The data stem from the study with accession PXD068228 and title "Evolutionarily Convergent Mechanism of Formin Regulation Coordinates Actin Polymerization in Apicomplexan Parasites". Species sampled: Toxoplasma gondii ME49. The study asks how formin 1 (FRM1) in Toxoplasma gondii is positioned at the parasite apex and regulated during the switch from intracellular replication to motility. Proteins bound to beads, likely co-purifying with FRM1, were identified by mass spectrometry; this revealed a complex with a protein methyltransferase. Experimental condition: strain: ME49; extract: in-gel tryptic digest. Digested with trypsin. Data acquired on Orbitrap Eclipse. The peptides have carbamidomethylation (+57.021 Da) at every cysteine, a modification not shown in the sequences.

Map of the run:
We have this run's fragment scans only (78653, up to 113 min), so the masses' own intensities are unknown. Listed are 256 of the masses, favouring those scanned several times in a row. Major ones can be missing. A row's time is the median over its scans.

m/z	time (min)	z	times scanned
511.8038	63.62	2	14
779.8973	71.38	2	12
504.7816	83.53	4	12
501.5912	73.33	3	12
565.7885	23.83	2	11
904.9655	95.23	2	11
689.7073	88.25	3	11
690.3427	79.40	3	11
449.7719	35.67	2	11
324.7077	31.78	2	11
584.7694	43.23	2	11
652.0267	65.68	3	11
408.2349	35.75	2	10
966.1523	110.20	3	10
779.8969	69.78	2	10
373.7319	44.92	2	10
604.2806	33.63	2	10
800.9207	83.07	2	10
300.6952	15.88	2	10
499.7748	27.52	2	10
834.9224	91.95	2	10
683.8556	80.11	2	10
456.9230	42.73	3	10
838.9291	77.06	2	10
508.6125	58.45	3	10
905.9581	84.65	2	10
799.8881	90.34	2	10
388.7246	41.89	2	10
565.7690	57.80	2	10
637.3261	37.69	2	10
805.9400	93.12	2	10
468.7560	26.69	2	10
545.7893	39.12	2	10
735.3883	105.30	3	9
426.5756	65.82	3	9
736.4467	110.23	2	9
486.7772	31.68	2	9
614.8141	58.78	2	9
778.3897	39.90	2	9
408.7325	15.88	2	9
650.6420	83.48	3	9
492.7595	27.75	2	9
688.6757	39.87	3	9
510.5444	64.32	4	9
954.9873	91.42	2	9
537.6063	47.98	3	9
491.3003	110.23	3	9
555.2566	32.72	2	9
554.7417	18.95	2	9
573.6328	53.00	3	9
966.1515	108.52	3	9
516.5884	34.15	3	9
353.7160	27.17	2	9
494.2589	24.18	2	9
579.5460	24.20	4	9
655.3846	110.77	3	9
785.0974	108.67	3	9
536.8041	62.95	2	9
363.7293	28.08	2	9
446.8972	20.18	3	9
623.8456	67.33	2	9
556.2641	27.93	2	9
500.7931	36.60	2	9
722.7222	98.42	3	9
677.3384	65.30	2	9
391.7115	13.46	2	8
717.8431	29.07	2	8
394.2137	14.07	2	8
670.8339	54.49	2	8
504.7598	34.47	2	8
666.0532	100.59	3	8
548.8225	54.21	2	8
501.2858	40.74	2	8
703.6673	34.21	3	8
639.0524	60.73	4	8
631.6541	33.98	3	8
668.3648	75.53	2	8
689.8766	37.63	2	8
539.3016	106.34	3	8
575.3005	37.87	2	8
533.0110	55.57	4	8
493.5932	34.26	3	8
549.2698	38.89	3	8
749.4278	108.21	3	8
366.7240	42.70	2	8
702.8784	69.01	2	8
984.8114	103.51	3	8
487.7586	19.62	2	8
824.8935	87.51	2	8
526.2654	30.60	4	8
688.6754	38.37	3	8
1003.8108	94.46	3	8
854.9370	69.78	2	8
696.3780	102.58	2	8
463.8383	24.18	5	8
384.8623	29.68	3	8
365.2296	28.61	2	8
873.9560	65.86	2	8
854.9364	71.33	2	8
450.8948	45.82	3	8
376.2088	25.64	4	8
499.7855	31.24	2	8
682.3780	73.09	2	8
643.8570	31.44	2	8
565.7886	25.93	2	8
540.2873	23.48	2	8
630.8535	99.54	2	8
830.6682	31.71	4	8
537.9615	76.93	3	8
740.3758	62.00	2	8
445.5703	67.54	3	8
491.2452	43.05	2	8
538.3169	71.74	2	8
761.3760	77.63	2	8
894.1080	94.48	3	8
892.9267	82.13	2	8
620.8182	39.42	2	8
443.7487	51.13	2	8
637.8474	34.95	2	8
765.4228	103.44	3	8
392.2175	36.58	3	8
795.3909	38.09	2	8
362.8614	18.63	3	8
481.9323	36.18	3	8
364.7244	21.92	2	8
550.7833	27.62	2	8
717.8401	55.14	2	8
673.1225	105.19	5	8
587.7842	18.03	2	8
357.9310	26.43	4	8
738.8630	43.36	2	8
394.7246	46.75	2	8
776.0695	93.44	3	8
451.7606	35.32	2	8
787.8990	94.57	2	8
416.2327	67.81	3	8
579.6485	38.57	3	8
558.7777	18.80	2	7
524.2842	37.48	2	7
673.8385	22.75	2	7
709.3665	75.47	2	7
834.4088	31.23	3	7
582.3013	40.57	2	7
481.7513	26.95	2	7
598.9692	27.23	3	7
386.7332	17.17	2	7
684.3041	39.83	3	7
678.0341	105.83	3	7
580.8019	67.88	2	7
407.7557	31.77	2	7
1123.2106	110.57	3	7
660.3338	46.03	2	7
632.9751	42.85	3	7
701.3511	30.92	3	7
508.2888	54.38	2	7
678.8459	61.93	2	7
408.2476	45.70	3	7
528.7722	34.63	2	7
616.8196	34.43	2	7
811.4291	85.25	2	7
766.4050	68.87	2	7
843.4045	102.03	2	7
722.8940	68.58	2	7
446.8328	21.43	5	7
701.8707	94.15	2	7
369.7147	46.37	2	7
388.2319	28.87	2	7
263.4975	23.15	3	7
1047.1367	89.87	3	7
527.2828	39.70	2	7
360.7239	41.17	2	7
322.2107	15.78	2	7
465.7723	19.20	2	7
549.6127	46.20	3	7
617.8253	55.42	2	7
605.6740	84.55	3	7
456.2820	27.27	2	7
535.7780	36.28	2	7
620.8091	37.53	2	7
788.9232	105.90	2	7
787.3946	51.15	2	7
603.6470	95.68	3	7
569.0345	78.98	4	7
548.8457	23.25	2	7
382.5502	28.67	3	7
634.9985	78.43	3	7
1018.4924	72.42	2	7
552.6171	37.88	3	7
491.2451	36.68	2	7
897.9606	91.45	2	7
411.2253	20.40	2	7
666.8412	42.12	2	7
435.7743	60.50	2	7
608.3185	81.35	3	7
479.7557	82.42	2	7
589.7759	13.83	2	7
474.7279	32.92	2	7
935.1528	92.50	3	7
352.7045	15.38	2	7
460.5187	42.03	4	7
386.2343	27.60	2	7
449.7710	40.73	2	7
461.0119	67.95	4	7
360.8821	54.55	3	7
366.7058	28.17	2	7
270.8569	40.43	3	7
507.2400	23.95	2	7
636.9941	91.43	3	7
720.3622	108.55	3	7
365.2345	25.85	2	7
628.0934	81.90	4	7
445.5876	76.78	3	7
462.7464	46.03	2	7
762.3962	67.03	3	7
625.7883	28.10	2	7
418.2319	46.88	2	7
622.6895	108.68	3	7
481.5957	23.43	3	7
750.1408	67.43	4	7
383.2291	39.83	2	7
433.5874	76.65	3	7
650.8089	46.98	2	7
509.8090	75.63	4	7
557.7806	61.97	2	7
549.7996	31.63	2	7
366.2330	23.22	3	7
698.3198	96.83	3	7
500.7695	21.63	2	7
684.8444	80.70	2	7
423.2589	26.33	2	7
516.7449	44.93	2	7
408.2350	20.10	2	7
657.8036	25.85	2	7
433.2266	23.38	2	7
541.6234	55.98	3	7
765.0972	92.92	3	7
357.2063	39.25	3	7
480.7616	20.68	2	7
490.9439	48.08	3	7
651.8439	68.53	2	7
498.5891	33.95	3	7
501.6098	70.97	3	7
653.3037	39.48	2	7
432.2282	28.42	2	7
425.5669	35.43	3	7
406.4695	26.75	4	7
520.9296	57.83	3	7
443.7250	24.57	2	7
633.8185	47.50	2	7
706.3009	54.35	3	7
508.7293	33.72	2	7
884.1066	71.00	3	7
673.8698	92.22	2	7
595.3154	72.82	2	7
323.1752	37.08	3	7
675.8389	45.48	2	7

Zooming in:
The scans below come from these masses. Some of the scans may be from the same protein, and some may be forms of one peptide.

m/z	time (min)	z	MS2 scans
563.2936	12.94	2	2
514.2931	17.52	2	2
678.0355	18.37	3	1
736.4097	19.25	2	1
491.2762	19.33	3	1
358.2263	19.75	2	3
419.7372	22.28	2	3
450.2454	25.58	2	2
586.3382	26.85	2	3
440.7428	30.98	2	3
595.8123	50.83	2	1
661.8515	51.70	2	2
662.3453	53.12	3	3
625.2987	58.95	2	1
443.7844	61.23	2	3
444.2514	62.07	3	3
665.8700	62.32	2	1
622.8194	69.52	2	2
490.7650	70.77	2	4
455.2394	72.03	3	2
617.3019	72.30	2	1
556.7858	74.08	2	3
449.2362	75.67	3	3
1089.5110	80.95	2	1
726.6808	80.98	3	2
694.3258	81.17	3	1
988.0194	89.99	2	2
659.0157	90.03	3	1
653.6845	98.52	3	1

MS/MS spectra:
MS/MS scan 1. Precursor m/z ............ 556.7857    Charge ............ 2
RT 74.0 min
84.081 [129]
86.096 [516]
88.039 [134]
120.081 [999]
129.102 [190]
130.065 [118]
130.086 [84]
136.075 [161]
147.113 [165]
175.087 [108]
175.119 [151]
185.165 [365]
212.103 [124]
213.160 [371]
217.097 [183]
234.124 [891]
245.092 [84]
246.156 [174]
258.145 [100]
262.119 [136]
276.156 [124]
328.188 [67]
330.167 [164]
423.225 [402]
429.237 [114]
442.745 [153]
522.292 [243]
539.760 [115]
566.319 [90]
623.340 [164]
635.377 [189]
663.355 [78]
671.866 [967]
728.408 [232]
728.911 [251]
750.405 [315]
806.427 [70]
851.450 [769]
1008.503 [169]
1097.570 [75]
Matched peaks: 84.081 -> imm. K-NH3 | 86.096 -> imm. L/I | 88.039 -> imm. D | 120.081 -> imm. F | 129.102 -> y1-H2O | 130.086 -> y1-NH3 | 147.113 -> y1 | 185.165 -> int IV-CO | 213.160 -> int IV | 234.124 -> a2 | 245.092 -> b2-NH3 | 258.145 -> y2-H2O | 262.119 -> b2 | 276.156 -> y2 | 328.188 -> int DIV | 330.167 -> int TDI | 423.225 -> y3 | 429.237 -> int TDIV | 522.292 -> y4 | 635.377 -> y5 | 750.405 -> y6 | 851.450 -> y7
First choice: NFTDIVFEK
Reliability: 0.99

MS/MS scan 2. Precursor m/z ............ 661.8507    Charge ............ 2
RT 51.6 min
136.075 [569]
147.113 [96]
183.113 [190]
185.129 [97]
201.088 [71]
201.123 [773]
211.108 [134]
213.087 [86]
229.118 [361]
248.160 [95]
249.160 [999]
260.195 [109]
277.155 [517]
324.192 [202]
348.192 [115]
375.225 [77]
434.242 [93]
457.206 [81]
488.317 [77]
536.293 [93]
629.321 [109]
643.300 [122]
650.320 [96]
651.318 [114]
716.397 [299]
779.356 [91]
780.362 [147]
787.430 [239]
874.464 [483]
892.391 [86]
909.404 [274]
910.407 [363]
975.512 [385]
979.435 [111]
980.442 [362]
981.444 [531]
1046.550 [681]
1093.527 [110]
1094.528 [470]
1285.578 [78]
Matched peaks: 136.075 -> imm. Y | 147.113 -> y1 | 185.129 -> int LA | 249.160 -> a2 | 260.195 -> y2 | 277.155 -> b2 | 348.192 -> b3 | 375.225 -> y3 | 716.397 -> y7 | 787.430 -> y8 | 874.464 -> y9 | 975.512 -> y10 | 1046.550 -> y11
First choice: YLATSAGGNLDLK
Reliability: 0.99
Apparently also in the isolation window: EVLAEEDTWTK, 2+, precursor 660.82. Ions: 229.118 -> b2 | 248.160 -> y2 | 434.242 -> y3 | 650.320 -> y5 | 779.356 -> y6 | 979.435 -> y8

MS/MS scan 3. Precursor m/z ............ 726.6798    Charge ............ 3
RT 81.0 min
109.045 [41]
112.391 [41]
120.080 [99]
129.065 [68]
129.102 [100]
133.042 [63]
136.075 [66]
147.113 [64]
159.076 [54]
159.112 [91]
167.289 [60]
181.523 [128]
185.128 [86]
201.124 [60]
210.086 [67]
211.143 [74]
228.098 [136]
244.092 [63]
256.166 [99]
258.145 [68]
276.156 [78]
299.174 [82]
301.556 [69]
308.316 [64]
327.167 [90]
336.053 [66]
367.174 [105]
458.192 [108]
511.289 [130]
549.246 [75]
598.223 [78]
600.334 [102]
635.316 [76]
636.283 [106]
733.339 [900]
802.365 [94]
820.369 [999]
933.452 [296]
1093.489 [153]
Matched peaks: 129.102 -> y1-H2O | 133.042 -> imm. C(cam) | 147.113 -> y1 | 159.076 -> b2 | 185.128 -> int LA | 201.124 -> int IS | 228.098 -> b3-H2O | 244.092 -> int DQ | 256.166 -> int LAA | 258.145 -> y2-H2O | 276.156 -> y2 | 327.167 -> b4-H2O | 367.174 -> y7^2 | 511.289 -> b6-H2O | 549.246 -> y5 | 600.334 -> b7 | 636.283 -> y6 | 733.339 -> y7 | 802.365 -> y8-H2O | 820.369 -> y8 | 933.452 -> y9 | 1093.489 -> y10
First choice: GTSVLAALEDQCISPSGTDEK
Reliability: 0.99

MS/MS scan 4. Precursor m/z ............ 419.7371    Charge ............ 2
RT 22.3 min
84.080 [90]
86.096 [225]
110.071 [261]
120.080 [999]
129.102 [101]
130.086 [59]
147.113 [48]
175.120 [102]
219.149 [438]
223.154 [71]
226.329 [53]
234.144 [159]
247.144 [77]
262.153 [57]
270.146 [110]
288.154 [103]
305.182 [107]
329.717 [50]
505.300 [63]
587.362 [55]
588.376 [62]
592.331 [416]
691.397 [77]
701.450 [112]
Matched peaks: 84.080 -> imm. K-NH3 | 86.096 -> imm. L/I | 120.080 -> imm. F | 129.102 -> y1-H2O | 130.086 -> y1-NH3 | 147.113 -> y1 | 219.149 -> a2 | 234.144 -> y2 | 247.144 -> b2 | 288.154 -> y3-NH3 | 305.182 -> y3 | 505.300 -> y5 | 592.331 -> y6 | 691.397 -> y7
First choice: FVSSLASK
Reliability: 0.99

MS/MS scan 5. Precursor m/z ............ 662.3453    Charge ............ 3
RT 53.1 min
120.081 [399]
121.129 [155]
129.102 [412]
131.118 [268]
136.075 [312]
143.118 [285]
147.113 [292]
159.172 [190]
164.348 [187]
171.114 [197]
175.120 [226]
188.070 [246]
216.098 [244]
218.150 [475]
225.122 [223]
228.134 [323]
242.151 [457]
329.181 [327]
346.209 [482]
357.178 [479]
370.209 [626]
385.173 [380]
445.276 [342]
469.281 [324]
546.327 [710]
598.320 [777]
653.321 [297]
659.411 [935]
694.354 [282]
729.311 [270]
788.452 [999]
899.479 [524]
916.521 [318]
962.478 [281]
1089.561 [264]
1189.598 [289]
Matched peaks: 129.102 -> y1-H2O | 147.113 -> y1 | 216.098 -> int SQ | 218.150 -> y2 | 225.122 -> b2-NH3 | 228.134 -> int QV | 242.151 -> b2 | 329.181 -> y3-NH3 | 346.209 -> y3 | 357.178 -> int QVE | 370.209 -> b3 | 385.173 -> int PTAD | 445.276 -> y4 | 469.281 -> b4 | 546.327 -> y5 | 598.320 -> b5 | 659.411 -> y6 | 694.354 -> y13^2 | 788.452 -> y7 | 899.479 -> y8-NH3 | 916.521 -> y8 | 1189.598 -> y11
First choice: LQQVEPTADSQELTVQAK
Reliability: 0.99

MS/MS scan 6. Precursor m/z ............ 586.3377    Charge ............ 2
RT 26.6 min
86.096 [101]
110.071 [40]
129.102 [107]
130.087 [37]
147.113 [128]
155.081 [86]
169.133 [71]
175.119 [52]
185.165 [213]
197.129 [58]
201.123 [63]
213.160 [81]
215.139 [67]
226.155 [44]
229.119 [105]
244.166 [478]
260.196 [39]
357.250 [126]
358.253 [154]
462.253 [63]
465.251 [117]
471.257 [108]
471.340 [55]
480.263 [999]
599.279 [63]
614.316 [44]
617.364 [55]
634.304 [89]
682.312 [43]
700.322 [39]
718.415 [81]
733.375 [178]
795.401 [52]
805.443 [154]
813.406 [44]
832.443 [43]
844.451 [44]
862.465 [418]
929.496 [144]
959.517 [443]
Matched peaks: 86.096 -> imm. L/I | 129.102 -> y1-H2O | 130.087 -> y1-NH3 | 147.113 -> y1 | 155.081 -> int PG | 185.165 -> a2 | 197.129 -> int TL-H2O | 213.160 -> b2 | 215.139 -> int TL | 260.196 -> y2 | 471.257 -> y9-H2O^2 | 480.263 -> y9^2 | 599.279 -> int PGSTQQ | 617.364 -> y5 | 718.415 -> y6 | 805.443 -> y7 | 844.451 -> y8-H2O | 862.465 -> y8 | 959.517 -> y9
First choice: VLPGSTQQTLK
Reliability: 0.99

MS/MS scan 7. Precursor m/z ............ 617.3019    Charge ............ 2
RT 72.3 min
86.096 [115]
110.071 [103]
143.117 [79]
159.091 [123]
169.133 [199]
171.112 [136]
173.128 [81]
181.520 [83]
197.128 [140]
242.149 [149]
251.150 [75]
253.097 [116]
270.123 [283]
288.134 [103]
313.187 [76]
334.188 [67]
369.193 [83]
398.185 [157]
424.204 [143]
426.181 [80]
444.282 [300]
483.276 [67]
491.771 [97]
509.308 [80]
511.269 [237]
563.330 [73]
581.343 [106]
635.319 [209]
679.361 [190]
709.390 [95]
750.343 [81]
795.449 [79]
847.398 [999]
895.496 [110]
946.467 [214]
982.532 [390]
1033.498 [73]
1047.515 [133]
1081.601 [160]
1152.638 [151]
Matched peaks: 86.096 -> imm. L/I | 159.091 -> imm. W | 270.123 -> b2-H2O | 288.134 -> b2 | 369.193 -> b3-H2O | 424.204 -> y7^2 | 635.319 -> y5 | 750.343 -> y6 | 847.398 -> y7 | 946.467 -> y8 | 1047.515 -> y9
First choice: WTVPDSEMLR
Reliability: 0.99
Apparently also in the isolation window: LM(ox)HLPAPTPVAGLAVSSVQHPSLK, 4+, precursor 617.34. Ions: 398.185 -> b3 | 444.282 -> y4 | 511.269 -> b4 | 581.343 -> y5 | 679.361 -> b6 | 895.496 -> y8 | 982.532 -> y9 | 1081.601 -> y10 | 1152.638 -> y11

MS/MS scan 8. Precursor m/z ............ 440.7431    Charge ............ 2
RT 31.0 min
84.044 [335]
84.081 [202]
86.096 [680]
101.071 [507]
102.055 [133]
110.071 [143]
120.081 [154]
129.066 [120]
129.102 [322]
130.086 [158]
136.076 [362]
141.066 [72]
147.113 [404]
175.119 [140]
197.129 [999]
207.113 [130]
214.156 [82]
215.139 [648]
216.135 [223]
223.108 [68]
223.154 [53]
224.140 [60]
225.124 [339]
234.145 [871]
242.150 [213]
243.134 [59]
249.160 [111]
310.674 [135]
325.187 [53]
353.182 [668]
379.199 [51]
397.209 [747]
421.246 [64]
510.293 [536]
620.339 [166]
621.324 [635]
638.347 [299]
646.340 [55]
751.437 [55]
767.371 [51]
Matched peaks: 84.044 -> imm. E-H2O | 84.081 -> imm. K-NH3 | 86.096 -> imm. L/I | 101.071 -> imm. Q | 102.055 -> a1 | 129.102 -> y1-H2O | 130.086 -> y1-NH3 | 136.076 -> imm. Y | 147.113 -> y1 | 214.156 -> int LQ-CO | 215.139 -> a2 | 216.135 -> y2-H2O | 225.124 -> b2-H2O | 234.145 -> y2 | 242.150 -> int LQ | 243.134 -> b2 | 310.674 -> y5-H2O^2 | 353.182 -> b3-H2O | 379.199 -> y3-H2O | 397.209 -> y3 | 510.293 -> y4 | 620.339 -> y5-H2O | 621.324 -> y5-NH3 | 638.347 -> y5 | 751.437 -> y6
First choice: ELQLYSK
Reliability: 0.99

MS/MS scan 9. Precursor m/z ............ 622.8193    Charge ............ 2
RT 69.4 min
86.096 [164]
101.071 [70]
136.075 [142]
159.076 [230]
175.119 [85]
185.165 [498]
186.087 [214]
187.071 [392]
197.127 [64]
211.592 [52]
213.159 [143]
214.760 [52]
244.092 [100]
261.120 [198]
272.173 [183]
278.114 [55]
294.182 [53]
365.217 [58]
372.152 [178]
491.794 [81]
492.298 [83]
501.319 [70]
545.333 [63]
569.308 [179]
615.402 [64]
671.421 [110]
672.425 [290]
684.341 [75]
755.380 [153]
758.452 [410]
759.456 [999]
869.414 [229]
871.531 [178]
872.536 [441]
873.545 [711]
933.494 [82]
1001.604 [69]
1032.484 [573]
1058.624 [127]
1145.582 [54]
Matched peaks: 86.096 -> imm. L/I | 136.075 -> imm. Y | 185.165 -> a2 | 213.159 -> b2 | 244.092 -> int ADG | 294.182 -> y2 | 365.217 -> y3 | 569.308 -> y5 | 684.341 -> y6 | 755.380 -> y7 | 869.414 -> y8 | 1032.484 -> y9 | 1145.582 -> y10
First choice: VIYNADGFAFK
Reliability: 0.99

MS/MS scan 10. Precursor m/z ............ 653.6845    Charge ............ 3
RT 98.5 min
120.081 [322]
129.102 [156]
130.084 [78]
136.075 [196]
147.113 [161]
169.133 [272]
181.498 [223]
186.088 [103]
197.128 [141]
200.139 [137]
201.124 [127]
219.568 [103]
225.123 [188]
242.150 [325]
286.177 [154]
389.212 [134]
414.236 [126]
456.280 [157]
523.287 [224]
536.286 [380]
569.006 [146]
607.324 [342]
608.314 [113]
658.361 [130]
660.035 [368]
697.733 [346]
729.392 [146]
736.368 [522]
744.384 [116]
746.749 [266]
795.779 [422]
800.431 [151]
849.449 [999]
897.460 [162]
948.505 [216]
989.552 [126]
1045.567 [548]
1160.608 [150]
Matched peaks: 120.081 -> imm. F | 129.102 -> y1-H2O | 130.084 -> y1-NH3 | 147.113 -> y1 | 169.133 -> int PV-CO | 186.088 -> int AN | 197.128 -> int PV | 200.139 -> y2-H2O | 201.124 -> y2-NH3 | 225.123 -> b2-NH3 | 242.150 -> b2 | 286.177 -> int TAI | 389.212 -> y4 | 414.236 -> b4 | 523.287 -> y10^2 | 536.286 -> y5 | 607.324 -> y6 | 658.361 -> b6 | 729.392 -> b7 | 736.368 -> y7 | 800.431 -> b8 | 849.449 -> y8 | 897.460 -> b9-NH3 | 948.505 -> y9 | 1045.567 -> y10
First choice: IQTAIMAANPVLEAFGNAK
Reliability: 0.99

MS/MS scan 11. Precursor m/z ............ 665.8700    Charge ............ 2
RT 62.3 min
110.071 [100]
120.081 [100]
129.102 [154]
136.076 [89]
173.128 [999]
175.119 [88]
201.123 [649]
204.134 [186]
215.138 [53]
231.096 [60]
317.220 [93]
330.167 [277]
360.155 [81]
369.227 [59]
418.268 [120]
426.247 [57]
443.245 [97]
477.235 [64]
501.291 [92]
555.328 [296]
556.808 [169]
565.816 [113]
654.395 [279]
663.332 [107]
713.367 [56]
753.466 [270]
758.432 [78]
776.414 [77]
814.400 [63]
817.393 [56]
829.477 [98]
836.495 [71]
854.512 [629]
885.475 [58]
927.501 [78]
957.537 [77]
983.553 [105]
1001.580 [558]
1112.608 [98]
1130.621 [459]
Matched peaks: 110.071 -> imm. H | 120.081 -> imm. F | 129.102 -> y1-H2O | 173.128 -> a2 | 201.123 -> b2 | 204.134 -> y2 | 215.138 -> int TI | 317.220 -> y3 | 330.167 -> b3 | 418.268 -> y4 | 477.235 -> b4 | 501.291 -> y9^2 | 555.328 -> y5 | 556.808 -> y10-H2O^2 | 565.816 -> y10^2 | 654.395 -> y6 | 753.466 -> y7 | 776.414 -> b7 | 836.495 -> y8-H2O | 854.512 -> y8 | 1001.580 -> y9 | 1112.608 -> y10-H2O | 1130.621 -> y10
First choice: SLEFTVVHTIGK
Reliability: 0.99

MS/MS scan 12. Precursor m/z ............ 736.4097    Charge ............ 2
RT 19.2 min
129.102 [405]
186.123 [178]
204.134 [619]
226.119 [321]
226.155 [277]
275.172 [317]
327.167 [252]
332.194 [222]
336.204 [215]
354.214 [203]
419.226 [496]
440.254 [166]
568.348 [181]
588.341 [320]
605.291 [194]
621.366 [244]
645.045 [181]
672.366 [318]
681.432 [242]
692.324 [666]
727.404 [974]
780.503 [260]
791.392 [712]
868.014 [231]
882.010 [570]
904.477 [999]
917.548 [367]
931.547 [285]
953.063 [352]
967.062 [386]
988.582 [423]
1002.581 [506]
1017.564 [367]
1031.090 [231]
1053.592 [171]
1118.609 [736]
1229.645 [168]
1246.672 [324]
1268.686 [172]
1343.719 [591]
Matched peaks: 129.102 -> y1-H2O | 186.123 -> y2-H2O | 204.134 -> y2 | 226.119 -> int PQ | 226.155 -> b2 | 275.172 -> y3 | 327.167 -> int PQT | 332.194 -> y4 | 336.204 -> b3-H2O | 354.214 -> b3 | 419.226 -> y5 | 440.254 -> int PQTI | 568.348 -> b5 | 605.291 -> y7 | 672.366 -> y14^2 | 681.432 -> b6 | 692.324 -> y8 | 727.404 -> p-H2O^2 | 780.503 -> b7 | 791.392 -> y9 | 904.477 -> y10 | 1017.564 -> y11 | 1053.592 -> b10 | 1118.609 -> y12 | 1229.645 -> y13-NH3 | 1246.672 -> y13 | 1268.686 -> b13 | 1343.719 -> y14
First choice: KPQTIIVSGESGAGK
Reliability: 0.99

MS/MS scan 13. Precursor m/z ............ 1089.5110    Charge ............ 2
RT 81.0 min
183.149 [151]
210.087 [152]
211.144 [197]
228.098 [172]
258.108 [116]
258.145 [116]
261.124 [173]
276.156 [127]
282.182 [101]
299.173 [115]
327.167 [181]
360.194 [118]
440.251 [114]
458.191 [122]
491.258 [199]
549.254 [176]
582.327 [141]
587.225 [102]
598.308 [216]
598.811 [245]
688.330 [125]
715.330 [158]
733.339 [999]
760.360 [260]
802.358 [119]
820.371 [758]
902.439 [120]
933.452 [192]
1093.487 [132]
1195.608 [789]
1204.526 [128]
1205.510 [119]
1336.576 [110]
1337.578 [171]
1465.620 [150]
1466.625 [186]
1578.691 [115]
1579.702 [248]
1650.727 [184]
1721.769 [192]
Same neutral mass as scan 3, at another charge and at about the same time. Shared peaks include scan 3's y2, y5, y7, y8, y9 and y10.
Matched peaks: 228.098 -> b3-H2O | 258.145 -> y2-H2O | 276.156 -> y2 | 327.167 -> b4-H2O | 440.251 -> b5-H2O | 458.191 -> int PSGTD | 549.254 -> y5 | 582.327 -> b7-H2O | 715.330 -> y7-H2O | 733.339 -> y7 | 802.358 -> y8-H2O | 820.371 -> y8 | 933.452 -> y9 | 1093.487 -> y10 | 1204.526 -> y11-NH3 | 1336.576 -> y12 | 1337.578 -> y12 M+1 | 1465.620 -> y13 | 1466.625 -> y13 M+1 | 1578.691 -> y14
First choice: GTSVLAALEDQCISPSGTDEK
Reliability: 0.90

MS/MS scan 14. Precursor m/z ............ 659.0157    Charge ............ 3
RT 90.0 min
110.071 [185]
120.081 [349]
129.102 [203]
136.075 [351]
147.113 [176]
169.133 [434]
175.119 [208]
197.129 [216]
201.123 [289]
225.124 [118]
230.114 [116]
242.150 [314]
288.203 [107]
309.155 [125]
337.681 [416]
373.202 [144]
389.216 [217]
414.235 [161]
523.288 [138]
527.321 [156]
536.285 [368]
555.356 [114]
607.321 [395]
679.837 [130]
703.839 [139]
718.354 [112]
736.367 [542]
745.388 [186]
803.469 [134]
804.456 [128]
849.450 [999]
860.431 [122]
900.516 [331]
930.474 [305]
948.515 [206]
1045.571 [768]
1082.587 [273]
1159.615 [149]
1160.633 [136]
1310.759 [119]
Relative to scan 10, the neutral mass is about 15.99 Da heavier. Recurring here: scan 10's y4, y5, y6, y7, y8, y9, y10 and y10^2. Shifted by that mass: that scan's b7 to 745.388.
Matched peaks: 120.081 -> imm. F | 129.102 -> y1-H2O | 147.113 -> y1 | 169.133 -> int PV-CO | 197.129 -> int PV | 201.123 -> y2-NH3 | 225.124 -> b2-NH3 | 230.114 -> int QT | 242.150 -> b2 | 389.216 -> y4 | 414.235 -> b4 | 523.288 -> y10^2 | 527.321 -> b5 | 536.285 -> y5 | 607.321 -> y6 | 718.354 -> y7-H2O | 736.367 -> y7 | 745.388 -> b7 | 849.450 -> y8 | 930.474 -> b9 | 948.515 -> y9 | 1045.571 -> y10 | 1159.615 -> y11
First choice: IQTAIM(ox)AANPVLEAFGNAK
Reliability: 0.99

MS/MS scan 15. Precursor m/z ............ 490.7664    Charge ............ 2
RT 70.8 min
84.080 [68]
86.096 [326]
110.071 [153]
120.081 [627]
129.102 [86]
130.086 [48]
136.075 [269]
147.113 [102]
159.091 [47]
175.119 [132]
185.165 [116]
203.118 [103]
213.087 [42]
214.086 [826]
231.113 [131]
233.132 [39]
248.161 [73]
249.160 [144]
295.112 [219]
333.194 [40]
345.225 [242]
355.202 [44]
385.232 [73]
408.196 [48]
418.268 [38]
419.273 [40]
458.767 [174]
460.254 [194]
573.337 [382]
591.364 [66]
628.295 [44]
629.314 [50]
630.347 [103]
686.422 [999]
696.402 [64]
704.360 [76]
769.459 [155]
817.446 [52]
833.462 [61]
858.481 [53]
Matched peaks: 86.096 -> imm. L/I | 120.081 -> imm. F | 175.119 -> y1 | 231.113 -> b2-CH4SO | 295.112 -> b2 | 345.225 -> y3 | 408.196 -> b3 | 458.767 -> p-CH4SO^2 | 460.254 -> y4 | 573.337 -> y5 | 686.422 -> y6 | 769.459 -> y7-CH4SO | 833.462 -> y7
First choice: FM(ox)LLDVAR
Reliability: 0.99

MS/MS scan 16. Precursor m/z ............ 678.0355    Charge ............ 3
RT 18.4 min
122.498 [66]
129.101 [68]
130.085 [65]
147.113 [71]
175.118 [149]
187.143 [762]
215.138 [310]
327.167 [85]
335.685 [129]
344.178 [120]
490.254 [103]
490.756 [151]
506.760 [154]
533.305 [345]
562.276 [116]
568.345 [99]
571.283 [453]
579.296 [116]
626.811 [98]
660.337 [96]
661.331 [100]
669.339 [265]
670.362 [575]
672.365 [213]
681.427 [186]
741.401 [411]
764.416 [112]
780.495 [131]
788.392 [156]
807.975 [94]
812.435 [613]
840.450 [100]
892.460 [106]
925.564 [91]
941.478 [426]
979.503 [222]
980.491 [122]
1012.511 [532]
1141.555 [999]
Against scan 12, this peptide measures about 560.28 Da heavier. Recurring here: scan 12's b5, b6 and b7. Shifted by that mass: scan 12's y2 to 764.416 (y7 here), y5 to 979.503 (y10 here).
Matched peaks: 129.101 -> y1-H2O | 130.085 -> y1-NH3 | 147.113 -> y1 | 490.254 -> y10^2 | 562.276 -> y5-NH3 | 568.345 -> b5 | 579.296 -> y5 | 672.365 -> p-NH3^3 | 681.427 -> b6 | 764.416 -> y7 | 780.495 -> b7 | 979.503 -> y10
First choice: KPQTIIVSGESGAGKTETTK
Reliability: 0.90
Apparently also in the isolation window: TIEAEAAHGTVTR, 2+, precursor 678.35. Ions: 175.118 -> y1 | 215.138 -> b2 | 344.178 -> b3 | 533.305 -> y5 | 670.362 -> y6 | 741.401 -> y7 | 812.435 -> y8 | 941.478 -> y9 | 1012.511 -> y10 | 1141.555 -> y11

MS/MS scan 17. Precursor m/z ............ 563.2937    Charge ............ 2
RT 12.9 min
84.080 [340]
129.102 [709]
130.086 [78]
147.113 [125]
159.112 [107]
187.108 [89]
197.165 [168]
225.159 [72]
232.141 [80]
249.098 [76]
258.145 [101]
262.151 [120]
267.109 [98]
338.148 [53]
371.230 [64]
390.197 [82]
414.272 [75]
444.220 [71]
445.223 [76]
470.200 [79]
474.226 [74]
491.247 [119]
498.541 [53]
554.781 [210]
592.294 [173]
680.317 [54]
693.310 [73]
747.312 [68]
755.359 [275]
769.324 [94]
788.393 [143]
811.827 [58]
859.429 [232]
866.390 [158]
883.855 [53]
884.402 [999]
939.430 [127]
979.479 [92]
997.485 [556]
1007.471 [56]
Matched peaks: 84.080 -> imm. K-NH3 | 129.102 -> y1-H2O | 130.086 -> y1-NH3 | 147.113 -> y1 | 225.159 -> b2-NH3 | 258.145 -> y2-H2O | 371.230 -> b3 | 390.197 -> y3 | 491.247 -> y4 | 554.781 -> p-NH3^2 | 592.294 -> y5 | 755.359 -> y6 | 866.390 -> y7-H2O | 884.402 -> y7 | 979.479 -> b8 | 997.485 -> y8
First choice: KIEYTTNEK
Reliability: 0.99

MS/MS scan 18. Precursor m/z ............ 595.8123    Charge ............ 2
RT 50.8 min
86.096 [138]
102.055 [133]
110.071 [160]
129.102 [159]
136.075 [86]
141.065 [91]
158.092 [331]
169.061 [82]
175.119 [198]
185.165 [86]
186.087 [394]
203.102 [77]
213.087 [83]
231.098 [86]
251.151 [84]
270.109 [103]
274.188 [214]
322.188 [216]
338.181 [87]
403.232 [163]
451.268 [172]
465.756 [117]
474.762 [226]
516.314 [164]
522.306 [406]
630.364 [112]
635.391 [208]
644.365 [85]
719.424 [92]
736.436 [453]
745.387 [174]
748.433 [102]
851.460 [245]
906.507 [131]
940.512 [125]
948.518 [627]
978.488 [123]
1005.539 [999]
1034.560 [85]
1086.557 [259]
Matched peaks: 86.096 -> imm. L/I | 136.075 -> imm. Y | 158.092 -> a2 | 169.061 -> b2-NH3 | 175.119 -> y1 | 186.087 -> b2 | 213.087 -> int PD | 270.109 -> int GPD | 338.181 -> y2 | 451.268 -> y3 | 465.756 -> y8-H2O^2 | 474.762 -> y8^2 | 522.306 -> y4 | 635.391 -> y5 | 736.436 -> y6 | 851.460 -> y7 | 948.518 -> y8 | 1005.539 -> y9
First choice: NAGPDTIALYR
Reliability: 0.99

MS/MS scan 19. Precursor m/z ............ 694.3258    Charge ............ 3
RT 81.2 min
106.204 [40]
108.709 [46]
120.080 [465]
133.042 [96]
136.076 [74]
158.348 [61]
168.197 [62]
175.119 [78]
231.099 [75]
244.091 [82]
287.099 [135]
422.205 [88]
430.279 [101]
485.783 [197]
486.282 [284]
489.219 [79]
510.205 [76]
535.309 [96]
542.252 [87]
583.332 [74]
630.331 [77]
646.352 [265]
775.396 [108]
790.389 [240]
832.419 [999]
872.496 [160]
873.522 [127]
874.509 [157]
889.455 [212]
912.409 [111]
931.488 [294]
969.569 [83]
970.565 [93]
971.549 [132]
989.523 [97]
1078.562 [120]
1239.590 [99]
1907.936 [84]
Matched peaks: 120.080 -> imm. F | 133.042 -> imm. C(cam) | 175.119 -> y1 | 231.099 -> b2 | 430.279 -> y4 | 646.352 -> y6 | 775.396 -> y7 | 832.419 -> y8 | 931.488 -> y9 | 1078.562 -> y10
First choice: TEAGVENAACFVGESEAALR
Reliability: 0.90

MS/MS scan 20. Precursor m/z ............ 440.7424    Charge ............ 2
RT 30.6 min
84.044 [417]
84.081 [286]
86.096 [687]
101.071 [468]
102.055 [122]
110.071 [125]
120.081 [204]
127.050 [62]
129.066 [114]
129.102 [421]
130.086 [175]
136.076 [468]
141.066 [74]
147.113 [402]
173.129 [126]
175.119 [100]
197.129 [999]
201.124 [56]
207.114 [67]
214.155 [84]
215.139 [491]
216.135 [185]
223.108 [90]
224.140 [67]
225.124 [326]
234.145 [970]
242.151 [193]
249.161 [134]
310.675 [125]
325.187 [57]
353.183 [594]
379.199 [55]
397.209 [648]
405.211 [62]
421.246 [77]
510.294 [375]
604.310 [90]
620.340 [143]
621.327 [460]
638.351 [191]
The same precursor as scan 8 and at about the same time. The peaks in common include that scan's y1, y2, y3, y4 and y5.
Matched peaks: 84.044 -> imm. E-H2O | 84.081 -> imm. K-NH3 | 86.096 -> imm. L/I | 101.071 -> imm. Q | 102.055 -> a1 | 129.102 -> y1-H2O | 130.086 -> y1-NH3 | 136.076 -> imm. Y | 147.113 -> y1 | 214.155 -> int LQ-CO | 215.139 -> a2 | 216.135 -> y2-H2O | 225.124 -> b2-H2O | 234.145 -> y2 | 242.151 -> int LQ | 310.675 -> y5-H2O^2 | 353.183 -> b3-H2O | 379.199 -> y3-H2O | 397.209 -> y3 | 405.211 -> int QLY | 510.294 -> y4 | 620.340 -> y5-H2O | 621.327 -> y5-NH3 | 638.351 -> y5
First choice: ELQLYSK
Reliability: 0.99

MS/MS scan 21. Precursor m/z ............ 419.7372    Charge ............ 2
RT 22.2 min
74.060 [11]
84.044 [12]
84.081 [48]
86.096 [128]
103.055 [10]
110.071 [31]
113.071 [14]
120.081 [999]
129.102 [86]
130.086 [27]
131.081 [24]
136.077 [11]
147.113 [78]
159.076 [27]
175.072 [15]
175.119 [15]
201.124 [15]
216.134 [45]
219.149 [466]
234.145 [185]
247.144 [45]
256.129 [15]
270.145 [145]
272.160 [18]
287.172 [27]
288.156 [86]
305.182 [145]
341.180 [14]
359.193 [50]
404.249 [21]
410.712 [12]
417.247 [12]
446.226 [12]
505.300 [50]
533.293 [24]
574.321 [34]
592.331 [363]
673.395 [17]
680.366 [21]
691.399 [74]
Same precursor as scan 4 and at about the same time. The peaks in common include scan 4's b2, y1, y2, y3, y5, y6 and y7.
Matched peaks: 84.081 -> imm. K-NH3 | 86.096 -> imm. L/I | 120.081 -> imm. F | 129.102 -> y1-H2O | 130.086 -> y1-NH3 | 131.081 -> int AS-CO | 147.113 -> y1 | 159.076 -> int AS | 175.072 -> int SS | 201.124 -> y4-NH3^2 | 216.134 -> y2-H2O | 219.149 -> a2 | 234.145 -> y2 | 247.144 -> b2 | 272.160 -> int SLA | 287.172 -> y3-H2O | 288.156 -> y3-NH3 | 305.182 -> y3 | 359.193 -> int SSLA | 505.300 -> y5 | 574.321 -> y6-H2O | 592.331 -> y6 | 673.395 -> y7-H2O | 691.399 -> y7
First choice: FVSSLASK
Reliability: 0.99

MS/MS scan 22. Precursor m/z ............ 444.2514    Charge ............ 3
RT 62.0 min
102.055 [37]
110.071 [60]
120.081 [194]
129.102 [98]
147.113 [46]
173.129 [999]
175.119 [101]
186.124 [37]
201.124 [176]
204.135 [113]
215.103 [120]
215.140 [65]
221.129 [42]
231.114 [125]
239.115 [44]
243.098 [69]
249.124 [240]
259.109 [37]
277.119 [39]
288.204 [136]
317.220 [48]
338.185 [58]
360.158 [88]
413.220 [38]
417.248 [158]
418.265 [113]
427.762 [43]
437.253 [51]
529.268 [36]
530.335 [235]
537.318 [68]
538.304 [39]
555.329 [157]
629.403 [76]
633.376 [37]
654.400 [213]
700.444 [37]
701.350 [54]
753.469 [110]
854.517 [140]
Same neutral mass as scan 11, in a different charge state and at about the same time. Recurring here: scan 11's b2, y2, y3, y4, y5, y6, y7 and y8.
Matched peaks: 102.055 -> imm. E | 110.071 -> imm. H | 120.081 -> imm. F | 129.102 -> y1-H2O | 147.113 -> y1 | 173.129 -> a2 | 186.124 -> y2-H2O | 201.124 -> b2 | 204.135 -> y2 | 215.140 -> int TI | 221.129 -> int FT-CO | 231.114 -> int FT-H2O | 239.115 -> int HT | 249.124 -> int FT | 259.109 -> int EF-H2O | 277.119 -> int EF | 317.220 -> y3 | 338.185 -> int VHT | 418.265 -> y4 | 427.762 -> y8^2 | 437.253 -> int TVVH | 537.318 -> y5-H2O | 538.304 -> y5-NH3 | 555.329 -> y5 | 654.400 -> y6 | 753.469 -> y7 | 854.517 -> y8
First choice: SLEFTVVHTIGK
Reliability: 0.99

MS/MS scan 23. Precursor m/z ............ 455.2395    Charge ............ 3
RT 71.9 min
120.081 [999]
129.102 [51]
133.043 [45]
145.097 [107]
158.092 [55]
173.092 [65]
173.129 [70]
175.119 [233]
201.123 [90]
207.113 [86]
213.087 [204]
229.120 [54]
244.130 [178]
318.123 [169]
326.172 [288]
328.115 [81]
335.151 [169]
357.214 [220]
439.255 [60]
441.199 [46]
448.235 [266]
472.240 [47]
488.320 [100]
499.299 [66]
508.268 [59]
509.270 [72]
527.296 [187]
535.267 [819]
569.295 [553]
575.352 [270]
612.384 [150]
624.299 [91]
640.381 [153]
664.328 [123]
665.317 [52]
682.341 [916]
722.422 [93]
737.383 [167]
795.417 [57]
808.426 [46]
Matched peaks: 120.081 -> imm. F | 133.043 -> imm. C(cam) | 158.092 -> y1-NH3 | 173.129 -> int SL-CO | 175.119 -> y1 | 201.123 -> int SL | 213.087 -> int DP | 229.120 -> int DL | 244.130 -> b2 | 318.123 -> y2-NH3 | 326.172 -> int PDL | 328.115 -> int DPD | 335.151 -> y2 | 439.255 -> int PDLL | 441.199 -> int DPDL | 448.235 -> y3 | 535.267 -> y4 | 569.295 -> b5 | 664.328 -> y5-H2O | 682.341 -> y5 | 795.417 -> y6
First choice: KDPDLLFSLCR
Reliability: 0.99

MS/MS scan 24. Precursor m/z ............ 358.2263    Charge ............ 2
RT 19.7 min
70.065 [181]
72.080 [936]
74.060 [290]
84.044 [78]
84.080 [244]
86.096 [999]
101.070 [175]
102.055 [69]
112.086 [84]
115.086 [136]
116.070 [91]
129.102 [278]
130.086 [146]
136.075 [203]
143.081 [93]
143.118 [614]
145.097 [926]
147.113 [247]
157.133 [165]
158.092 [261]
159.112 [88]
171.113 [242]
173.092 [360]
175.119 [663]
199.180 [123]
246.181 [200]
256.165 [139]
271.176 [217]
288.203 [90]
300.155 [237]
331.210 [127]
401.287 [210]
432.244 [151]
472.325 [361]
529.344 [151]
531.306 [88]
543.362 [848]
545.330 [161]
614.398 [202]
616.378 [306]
Matched peaks: 74.060 -> a1 | 86.096 -> imm. L/I | 112.086 -> imm. R-NH3 | 115.086 -> int AA-CO | 143.081 -> int AA | 145.097 -> a2 | 158.092 -> y1-NH3 | 173.092 -> b2 | 175.119 -> y1 | 256.165 -> int AAL | 271.176 -> y2-NH3 | 288.203 -> y2 | 401.287 -> y3 | 472.325 -> y4 | 543.362 -> y5 | 614.398 -> y6
First choice: TAAALIR
Reliability: 0.99

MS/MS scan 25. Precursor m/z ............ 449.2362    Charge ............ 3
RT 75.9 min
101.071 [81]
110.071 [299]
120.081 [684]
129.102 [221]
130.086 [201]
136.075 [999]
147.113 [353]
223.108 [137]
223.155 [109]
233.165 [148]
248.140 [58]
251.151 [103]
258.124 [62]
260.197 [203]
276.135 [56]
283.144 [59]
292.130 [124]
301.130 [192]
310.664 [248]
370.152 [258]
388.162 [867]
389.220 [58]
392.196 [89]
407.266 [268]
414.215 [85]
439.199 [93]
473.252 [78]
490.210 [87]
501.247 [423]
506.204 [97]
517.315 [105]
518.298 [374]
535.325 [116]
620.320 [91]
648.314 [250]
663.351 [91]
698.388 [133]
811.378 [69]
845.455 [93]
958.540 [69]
Matched peaks: 101.071 -> imm. Q | 110.071 -> imm. H | 120.081 -> imm. F | 129.102 -> y1-H2O | 130.086 -> y1-NH3 | 136.075 -> imm. Y | 147.113 -> y1 | 223.108 -> a2 | 223.155 -> int HI-CO | 248.140 -> int QF-CO | 251.151 -> int HI | 260.197 -> y2 | 276.135 -> int QF | 292.130 -> int YQ | 301.130 -> int YH | 370.152 -> b3-H2O | 388.162 -> b3 | 389.220 -> int QFL | 407.266 -> y3 | 414.215 -> int YHI | 439.199 -> int FYQ | 473.252 -> a4 | 501.247 -> b4 | 517.315 -> y4-H2O | 518.298 -> y4-NH3 | 535.325 -> y4 | 620.320 -> a5 | 648.314 -> b5 | 698.388 -> y5 | 811.378 -> b6 | 845.455 -> y6 | 958.540 -> y7
First choice: SYHIFYQFLK
Reliability: 0.99

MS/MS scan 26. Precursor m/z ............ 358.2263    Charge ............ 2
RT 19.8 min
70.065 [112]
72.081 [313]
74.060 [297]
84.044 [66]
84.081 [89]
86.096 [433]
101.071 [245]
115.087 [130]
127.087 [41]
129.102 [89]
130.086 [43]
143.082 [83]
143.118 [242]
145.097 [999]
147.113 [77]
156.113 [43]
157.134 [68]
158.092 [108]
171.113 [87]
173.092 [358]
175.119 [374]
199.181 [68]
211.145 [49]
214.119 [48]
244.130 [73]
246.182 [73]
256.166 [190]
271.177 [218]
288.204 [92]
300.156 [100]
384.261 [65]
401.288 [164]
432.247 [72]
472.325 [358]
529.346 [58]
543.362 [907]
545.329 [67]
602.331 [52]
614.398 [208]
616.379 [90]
The same precursor as scan 24 and at about the same time. Shared peaks include that scan's b2, y1, y2, y3, y4, y5 and y6.
Matched peaks: 74.060 -> a1 | 86.096 -> imm. L/I | 115.087 -> int AA-CO | 143.082 -> int AA | 145.097 -> a2 | 158.092 -> y1-NH3 | 173.092 -> b2 | 175.119 -> y1 | 214.119 -> int AAA | 244.130 -> b3 | 256.166 -> int AAL | 271.177 -> y2-NH3 | 288.204 -> y2 | 384.261 -> y3-NH3 | 401.288 -> y3 | 472.325 -> y4 | 543.362 -> y5 | 614.398 -> y6
First choice: TAAALIR
Reliability: 0.99

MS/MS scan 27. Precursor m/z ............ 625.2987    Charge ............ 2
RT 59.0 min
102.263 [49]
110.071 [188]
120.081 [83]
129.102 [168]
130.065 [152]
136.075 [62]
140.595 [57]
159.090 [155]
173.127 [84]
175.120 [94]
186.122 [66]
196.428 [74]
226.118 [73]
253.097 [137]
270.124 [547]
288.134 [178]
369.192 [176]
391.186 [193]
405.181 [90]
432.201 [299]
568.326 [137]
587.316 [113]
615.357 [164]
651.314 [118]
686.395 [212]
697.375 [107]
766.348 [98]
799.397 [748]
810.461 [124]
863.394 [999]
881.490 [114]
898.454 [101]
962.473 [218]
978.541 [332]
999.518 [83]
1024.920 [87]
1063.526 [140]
Against scan 7, the neutral mass is about 15.99 Da heavier. Shared peaks include scan 7's b2. Shifted by that mass, divided by the ion's charge: scan 7's y5 to 651.314, y6 to 766.348, y7 to 863.394, y7^2 to 432.201, y8 to 962.473.
Matched peaks: 159.090 -> imm. W | 175.120 -> y1 | 270.124 -> b2-H2O | 288.134 -> b2 | 369.192 -> b3-H2O | 432.201 -> y7^2 | 587.316 -> y5-CH4SO | 651.314 -> y5 | 766.348 -> y6 | 799.397 -> y7-CH4SO | 863.394 -> y7 | 962.473 -> y8 | 999.518 -> y9-CH4SO | 1063.526 -> y9
First choice: WTVPDSEM(ox)LR
Reliability: 0.99

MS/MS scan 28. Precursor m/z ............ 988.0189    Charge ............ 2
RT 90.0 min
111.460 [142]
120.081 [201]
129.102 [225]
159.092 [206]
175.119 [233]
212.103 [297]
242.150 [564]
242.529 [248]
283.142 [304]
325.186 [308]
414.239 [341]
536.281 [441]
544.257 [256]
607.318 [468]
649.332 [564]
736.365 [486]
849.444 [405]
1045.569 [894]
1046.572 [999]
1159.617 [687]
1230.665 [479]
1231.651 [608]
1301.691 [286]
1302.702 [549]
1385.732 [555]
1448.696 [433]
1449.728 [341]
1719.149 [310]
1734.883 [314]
Same neutral mass as scan 14, in a different charge state and at about the same time. Recurring here: that scan's b2, b4, y5, y6, y7, y8, y10 and y11.
Matched peaks: 120.081 -> imm. F | 129.102 -> y1-H2O | 212.103 -> int NP | 242.150 -> b2 | 283.142 -> int ANP | 325.186 -> b3-H2O | 414.239 -> b4 | 536.281 -> y5 | 607.318 -> y6 | 736.365 -> y7 | 849.444 -> y8 | 1045.569 -> y10 | 1046.572 -> y10 M+1 | 1159.617 -> y11 | 1230.665 -> y12 | 1301.691 -> y13 | 1448.696 -> y14
First choice: IQTAIM(ox)AANPVLEAFGNAK
Reliability: 0.99

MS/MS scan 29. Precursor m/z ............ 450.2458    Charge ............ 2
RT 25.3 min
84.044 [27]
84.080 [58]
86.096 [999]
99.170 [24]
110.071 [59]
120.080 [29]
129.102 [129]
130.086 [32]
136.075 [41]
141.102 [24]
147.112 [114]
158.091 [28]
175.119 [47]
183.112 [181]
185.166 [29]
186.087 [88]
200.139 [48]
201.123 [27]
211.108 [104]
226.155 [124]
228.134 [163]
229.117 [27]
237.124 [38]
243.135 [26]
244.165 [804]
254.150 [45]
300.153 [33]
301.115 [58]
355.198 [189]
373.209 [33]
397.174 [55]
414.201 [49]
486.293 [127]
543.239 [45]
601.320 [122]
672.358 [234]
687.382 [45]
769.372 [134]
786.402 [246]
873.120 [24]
Matched peaks: 84.044 -> imm. E-H2O | 84.080 -> imm. K-NH3 | 86.096 -> imm. L/I | 129.102 -> y1-H2O | 130.086 -> y1-NH3 | 147.112 -> y1 | 158.091 -> int NA-CO | 186.087 -> int NA | 200.139 -> a2 | 201.123 -> int DI-CO | 211.108 -> b2-NH3 | 226.155 -> y2-H2O | 228.134 -> b2 | 229.117 -> int DI | 243.135 -> int IE | 244.165 -> y2 | 300.153 -> int ADI | 301.115 -> int NAD | 355.198 -> y3-H2O | 373.209 -> y3 | 397.174 -> b4-NH3 | 414.201 -> b4 | 486.293 -> y4 | 601.320 -> y5 | 672.358 -> y6 | 769.372 -> y7-NH3 | 786.402 -> y7
First choice: LNADIEPK
Reliability: 0.99

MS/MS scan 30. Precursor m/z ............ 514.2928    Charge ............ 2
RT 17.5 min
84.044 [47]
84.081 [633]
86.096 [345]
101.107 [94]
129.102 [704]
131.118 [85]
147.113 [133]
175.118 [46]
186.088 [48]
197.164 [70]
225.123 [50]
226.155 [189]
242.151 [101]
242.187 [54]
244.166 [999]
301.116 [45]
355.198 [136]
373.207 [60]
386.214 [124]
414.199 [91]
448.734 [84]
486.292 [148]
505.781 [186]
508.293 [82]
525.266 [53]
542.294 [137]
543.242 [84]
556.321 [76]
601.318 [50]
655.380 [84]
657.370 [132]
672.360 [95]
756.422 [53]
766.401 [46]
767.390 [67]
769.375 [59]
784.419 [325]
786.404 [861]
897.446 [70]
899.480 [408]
Compared with scan 29, the neutral mass is about 128.09 Da heavier. Recurring here: scan 29's y1, y2, y3, y4, y5, y6 and y7. Moved by the same mass: scan 29's b4 to 542.294 (b5 here).
Matched peaks: 84.044 -> imm. E-H2O | 84.081 -> imm. K-NH3 | 86.096 -> imm. L/I | 101.107 -> a1 | 129.102 -> y1-H2O | 147.113 -> y1 | 186.088 -> int NA | 226.155 -> y2-H2O | 242.187 -> b2 | 244.166 -> y2 | 301.116 -> int NAD | 355.198 -> y3-H2O | 373.207 -> y3 | 414.199 -> int LNAD | 486.292 -> y4 | 505.781 -> p-NH3^2 | 525.266 -> b5-NH3 | 542.294 -> b5 | 601.318 -> y5 | 655.380 -> b6 | 672.360 -> y6 | 756.422 -> a7 | 766.401 -> b7-H2O | 767.390 -> b7-NH3 | 769.375 -> y7-NH3 | 784.419 -> b7 | 786.404 -> y7 | 899.480 -> y8
First choice: KLNADIEPK
Reliability: 0.99

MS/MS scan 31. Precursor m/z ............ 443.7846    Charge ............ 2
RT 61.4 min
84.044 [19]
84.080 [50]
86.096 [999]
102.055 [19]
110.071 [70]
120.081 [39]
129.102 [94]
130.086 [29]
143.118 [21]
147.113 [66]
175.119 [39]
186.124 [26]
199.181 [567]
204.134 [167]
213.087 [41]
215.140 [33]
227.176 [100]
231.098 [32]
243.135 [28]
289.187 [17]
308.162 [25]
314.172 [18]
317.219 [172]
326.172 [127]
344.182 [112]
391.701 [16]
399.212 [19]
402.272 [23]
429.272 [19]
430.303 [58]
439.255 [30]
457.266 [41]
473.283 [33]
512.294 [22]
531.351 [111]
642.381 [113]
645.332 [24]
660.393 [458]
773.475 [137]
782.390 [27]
Matched peaks: 84.044 -> imm. E-H2O | 84.080 -> imm. K-NH3 | 86.096 -> imm. L/I | 102.055 -> imm. E | 129.102 -> y1-H2O | 130.086 -> y1-NH3 | 147.113 -> y1 | 186.124 -> y2-H2O | 199.181 -> a2 | 204.134 -> y2 | 213.087 -> int ET-H2O | 215.140 -> int TL | 227.176 -> b2 | 231.098 -> int ET | 243.135 -> int IE | 317.219 -> y3 | 326.172 -> int IET-H2O | 344.182 -> int IET | 429.272 -> a4 | 430.303 -> y4 | 439.255 -> b4-H2O | 457.266 -> b4 | 531.351 -> y5 | 642.381 -> y6-H2O | 660.393 -> y6 | 773.475 -> y7
First choice: LIETLLGK
Reliability: 0.99

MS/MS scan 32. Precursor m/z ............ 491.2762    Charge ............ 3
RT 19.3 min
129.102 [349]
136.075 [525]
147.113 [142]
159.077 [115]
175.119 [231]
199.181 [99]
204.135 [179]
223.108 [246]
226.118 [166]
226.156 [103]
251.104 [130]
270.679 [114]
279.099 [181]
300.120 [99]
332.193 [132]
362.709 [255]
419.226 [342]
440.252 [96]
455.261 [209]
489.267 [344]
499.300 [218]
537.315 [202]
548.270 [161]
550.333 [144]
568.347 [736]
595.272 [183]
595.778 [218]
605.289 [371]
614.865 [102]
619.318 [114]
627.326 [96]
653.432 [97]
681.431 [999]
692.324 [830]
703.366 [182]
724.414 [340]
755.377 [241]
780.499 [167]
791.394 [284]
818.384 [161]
Same neutral mass as scan 12, in a different charge state and at about the same time. Recurring here: that scan's b6, b7, y2, y4, y5, y7, y8 and y9.
Matched peaks: 129.102 -> y1-H2O | 147.113 -> y1 | 204.135 -> y2 | 226.118 -> int PQ | 226.156 -> b2 | 332.193 -> y4 | 419.226 -> y5 | 440.252 -> int PQTI | 455.261 -> b4 | 548.270 -> y6 | 550.333 -> b5-H2O | 568.347 -> b5 | 605.289 -> y7 | 653.432 -> a6 | 681.431 -> b6 | 692.324 -> y8 | 780.499 -> b7 | 791.394 -> y9
First choice: KPQTIIVSGESGAGK
Reliability: 0.99

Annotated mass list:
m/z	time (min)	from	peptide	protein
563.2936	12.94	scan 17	KIEYTTNEK	Myosin-D (Q9XYF6)
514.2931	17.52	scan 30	KLNADIEPK	Myosin-D (Q9XYF6)
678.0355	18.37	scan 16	KPQTIIVSGESGAGKTETTK	Myosin-D (Q9XYF6)
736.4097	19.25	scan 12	KPQTIIVSGESGAGK	Myosin-D (Q9XYF6)
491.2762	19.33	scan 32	KPQTIIVSGESGAGK	Myosin-D (Q9XYF6)
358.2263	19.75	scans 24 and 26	TAAALIR	Myosin-D (Q9XYF6)
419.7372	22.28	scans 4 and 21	FVSSLASK	Myosin-D (Q9XYF6)
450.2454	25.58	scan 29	LNADIEPK	Myosin-D (Q9XYF6)
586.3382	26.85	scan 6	VLPGSTQQTLK	Myosin-D (Q9XYF6)
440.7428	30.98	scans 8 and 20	ELQLYSK	Myosin-D (Q9XYF6)
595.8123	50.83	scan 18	NAGPDTIALYR	Myosin-D (Q9XYF6)
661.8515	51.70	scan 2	YLATSAGGNLDLK	Myosin-D (Q9XYF6)
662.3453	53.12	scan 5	LQQVEPTADSQELTVQAK	Myosin-D (Q9XYF6)
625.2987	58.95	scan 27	WTVPDSEM(ox)LR	Myosin-D (Q9XYF6)
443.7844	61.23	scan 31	LIETLLGK	Myosin-D (Q9XYF6)
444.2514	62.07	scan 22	SLEFTVVHTIGK	Myosin-D (Q9XYF6)
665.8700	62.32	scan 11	SLEFTVVHTIGK	Myosin-D (Q9XYF6)
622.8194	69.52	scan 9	VIYNADGFAFK	Myosin-D (Q9XYF6)
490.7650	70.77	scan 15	FM(ox)LLDVAR	Myosin-D (Q9XYF6)
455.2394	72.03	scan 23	KDPDLLFSLCR	Myosin-D (Q9XYF6)
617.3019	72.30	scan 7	WTVPDSEMLR	Myosin-D (Q9XYF6)
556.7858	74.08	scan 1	NFTDIVFEK	Myosin-D (Q9XYF6)
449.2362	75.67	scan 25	SYHIFYQFLK	a variant or close relative of Myosin-D (Q9XYF6)
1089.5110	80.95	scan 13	GTSVLAALEDQCISPSGTDEK	Myosin-D (Q9XYF6)
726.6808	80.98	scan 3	GTSVLAALEDQCISPSGTDEK	Myosin-D (Q9XYF6)
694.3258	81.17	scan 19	TEAGVENAACFVGESEAALR	Myosin-D (Q9XYF6)
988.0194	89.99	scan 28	IQTAIM(ox)AANPVLEAFGNAK	Myosin-D (Q9XYF6)
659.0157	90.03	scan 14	IQTAIM(ox)AANPVLEAFGNAK	Myosin-D (Q9XYF6)
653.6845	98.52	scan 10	IQTAIMAANPVLEAFGNAK	Myosin-D (Q9XYF6)

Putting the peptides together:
- Scans 1, 2, 3, 4, 5, 6, 7, 8, 9, 10, 11, 12, 13, 14, 15, 16, 17, 18, 19, 20, 21, 22, 23, 24, 25, 26, 27, 28, 29, 30, 31 and 32: 23 peptides of Myosin-D (Q9XYF6) or of its close relatives.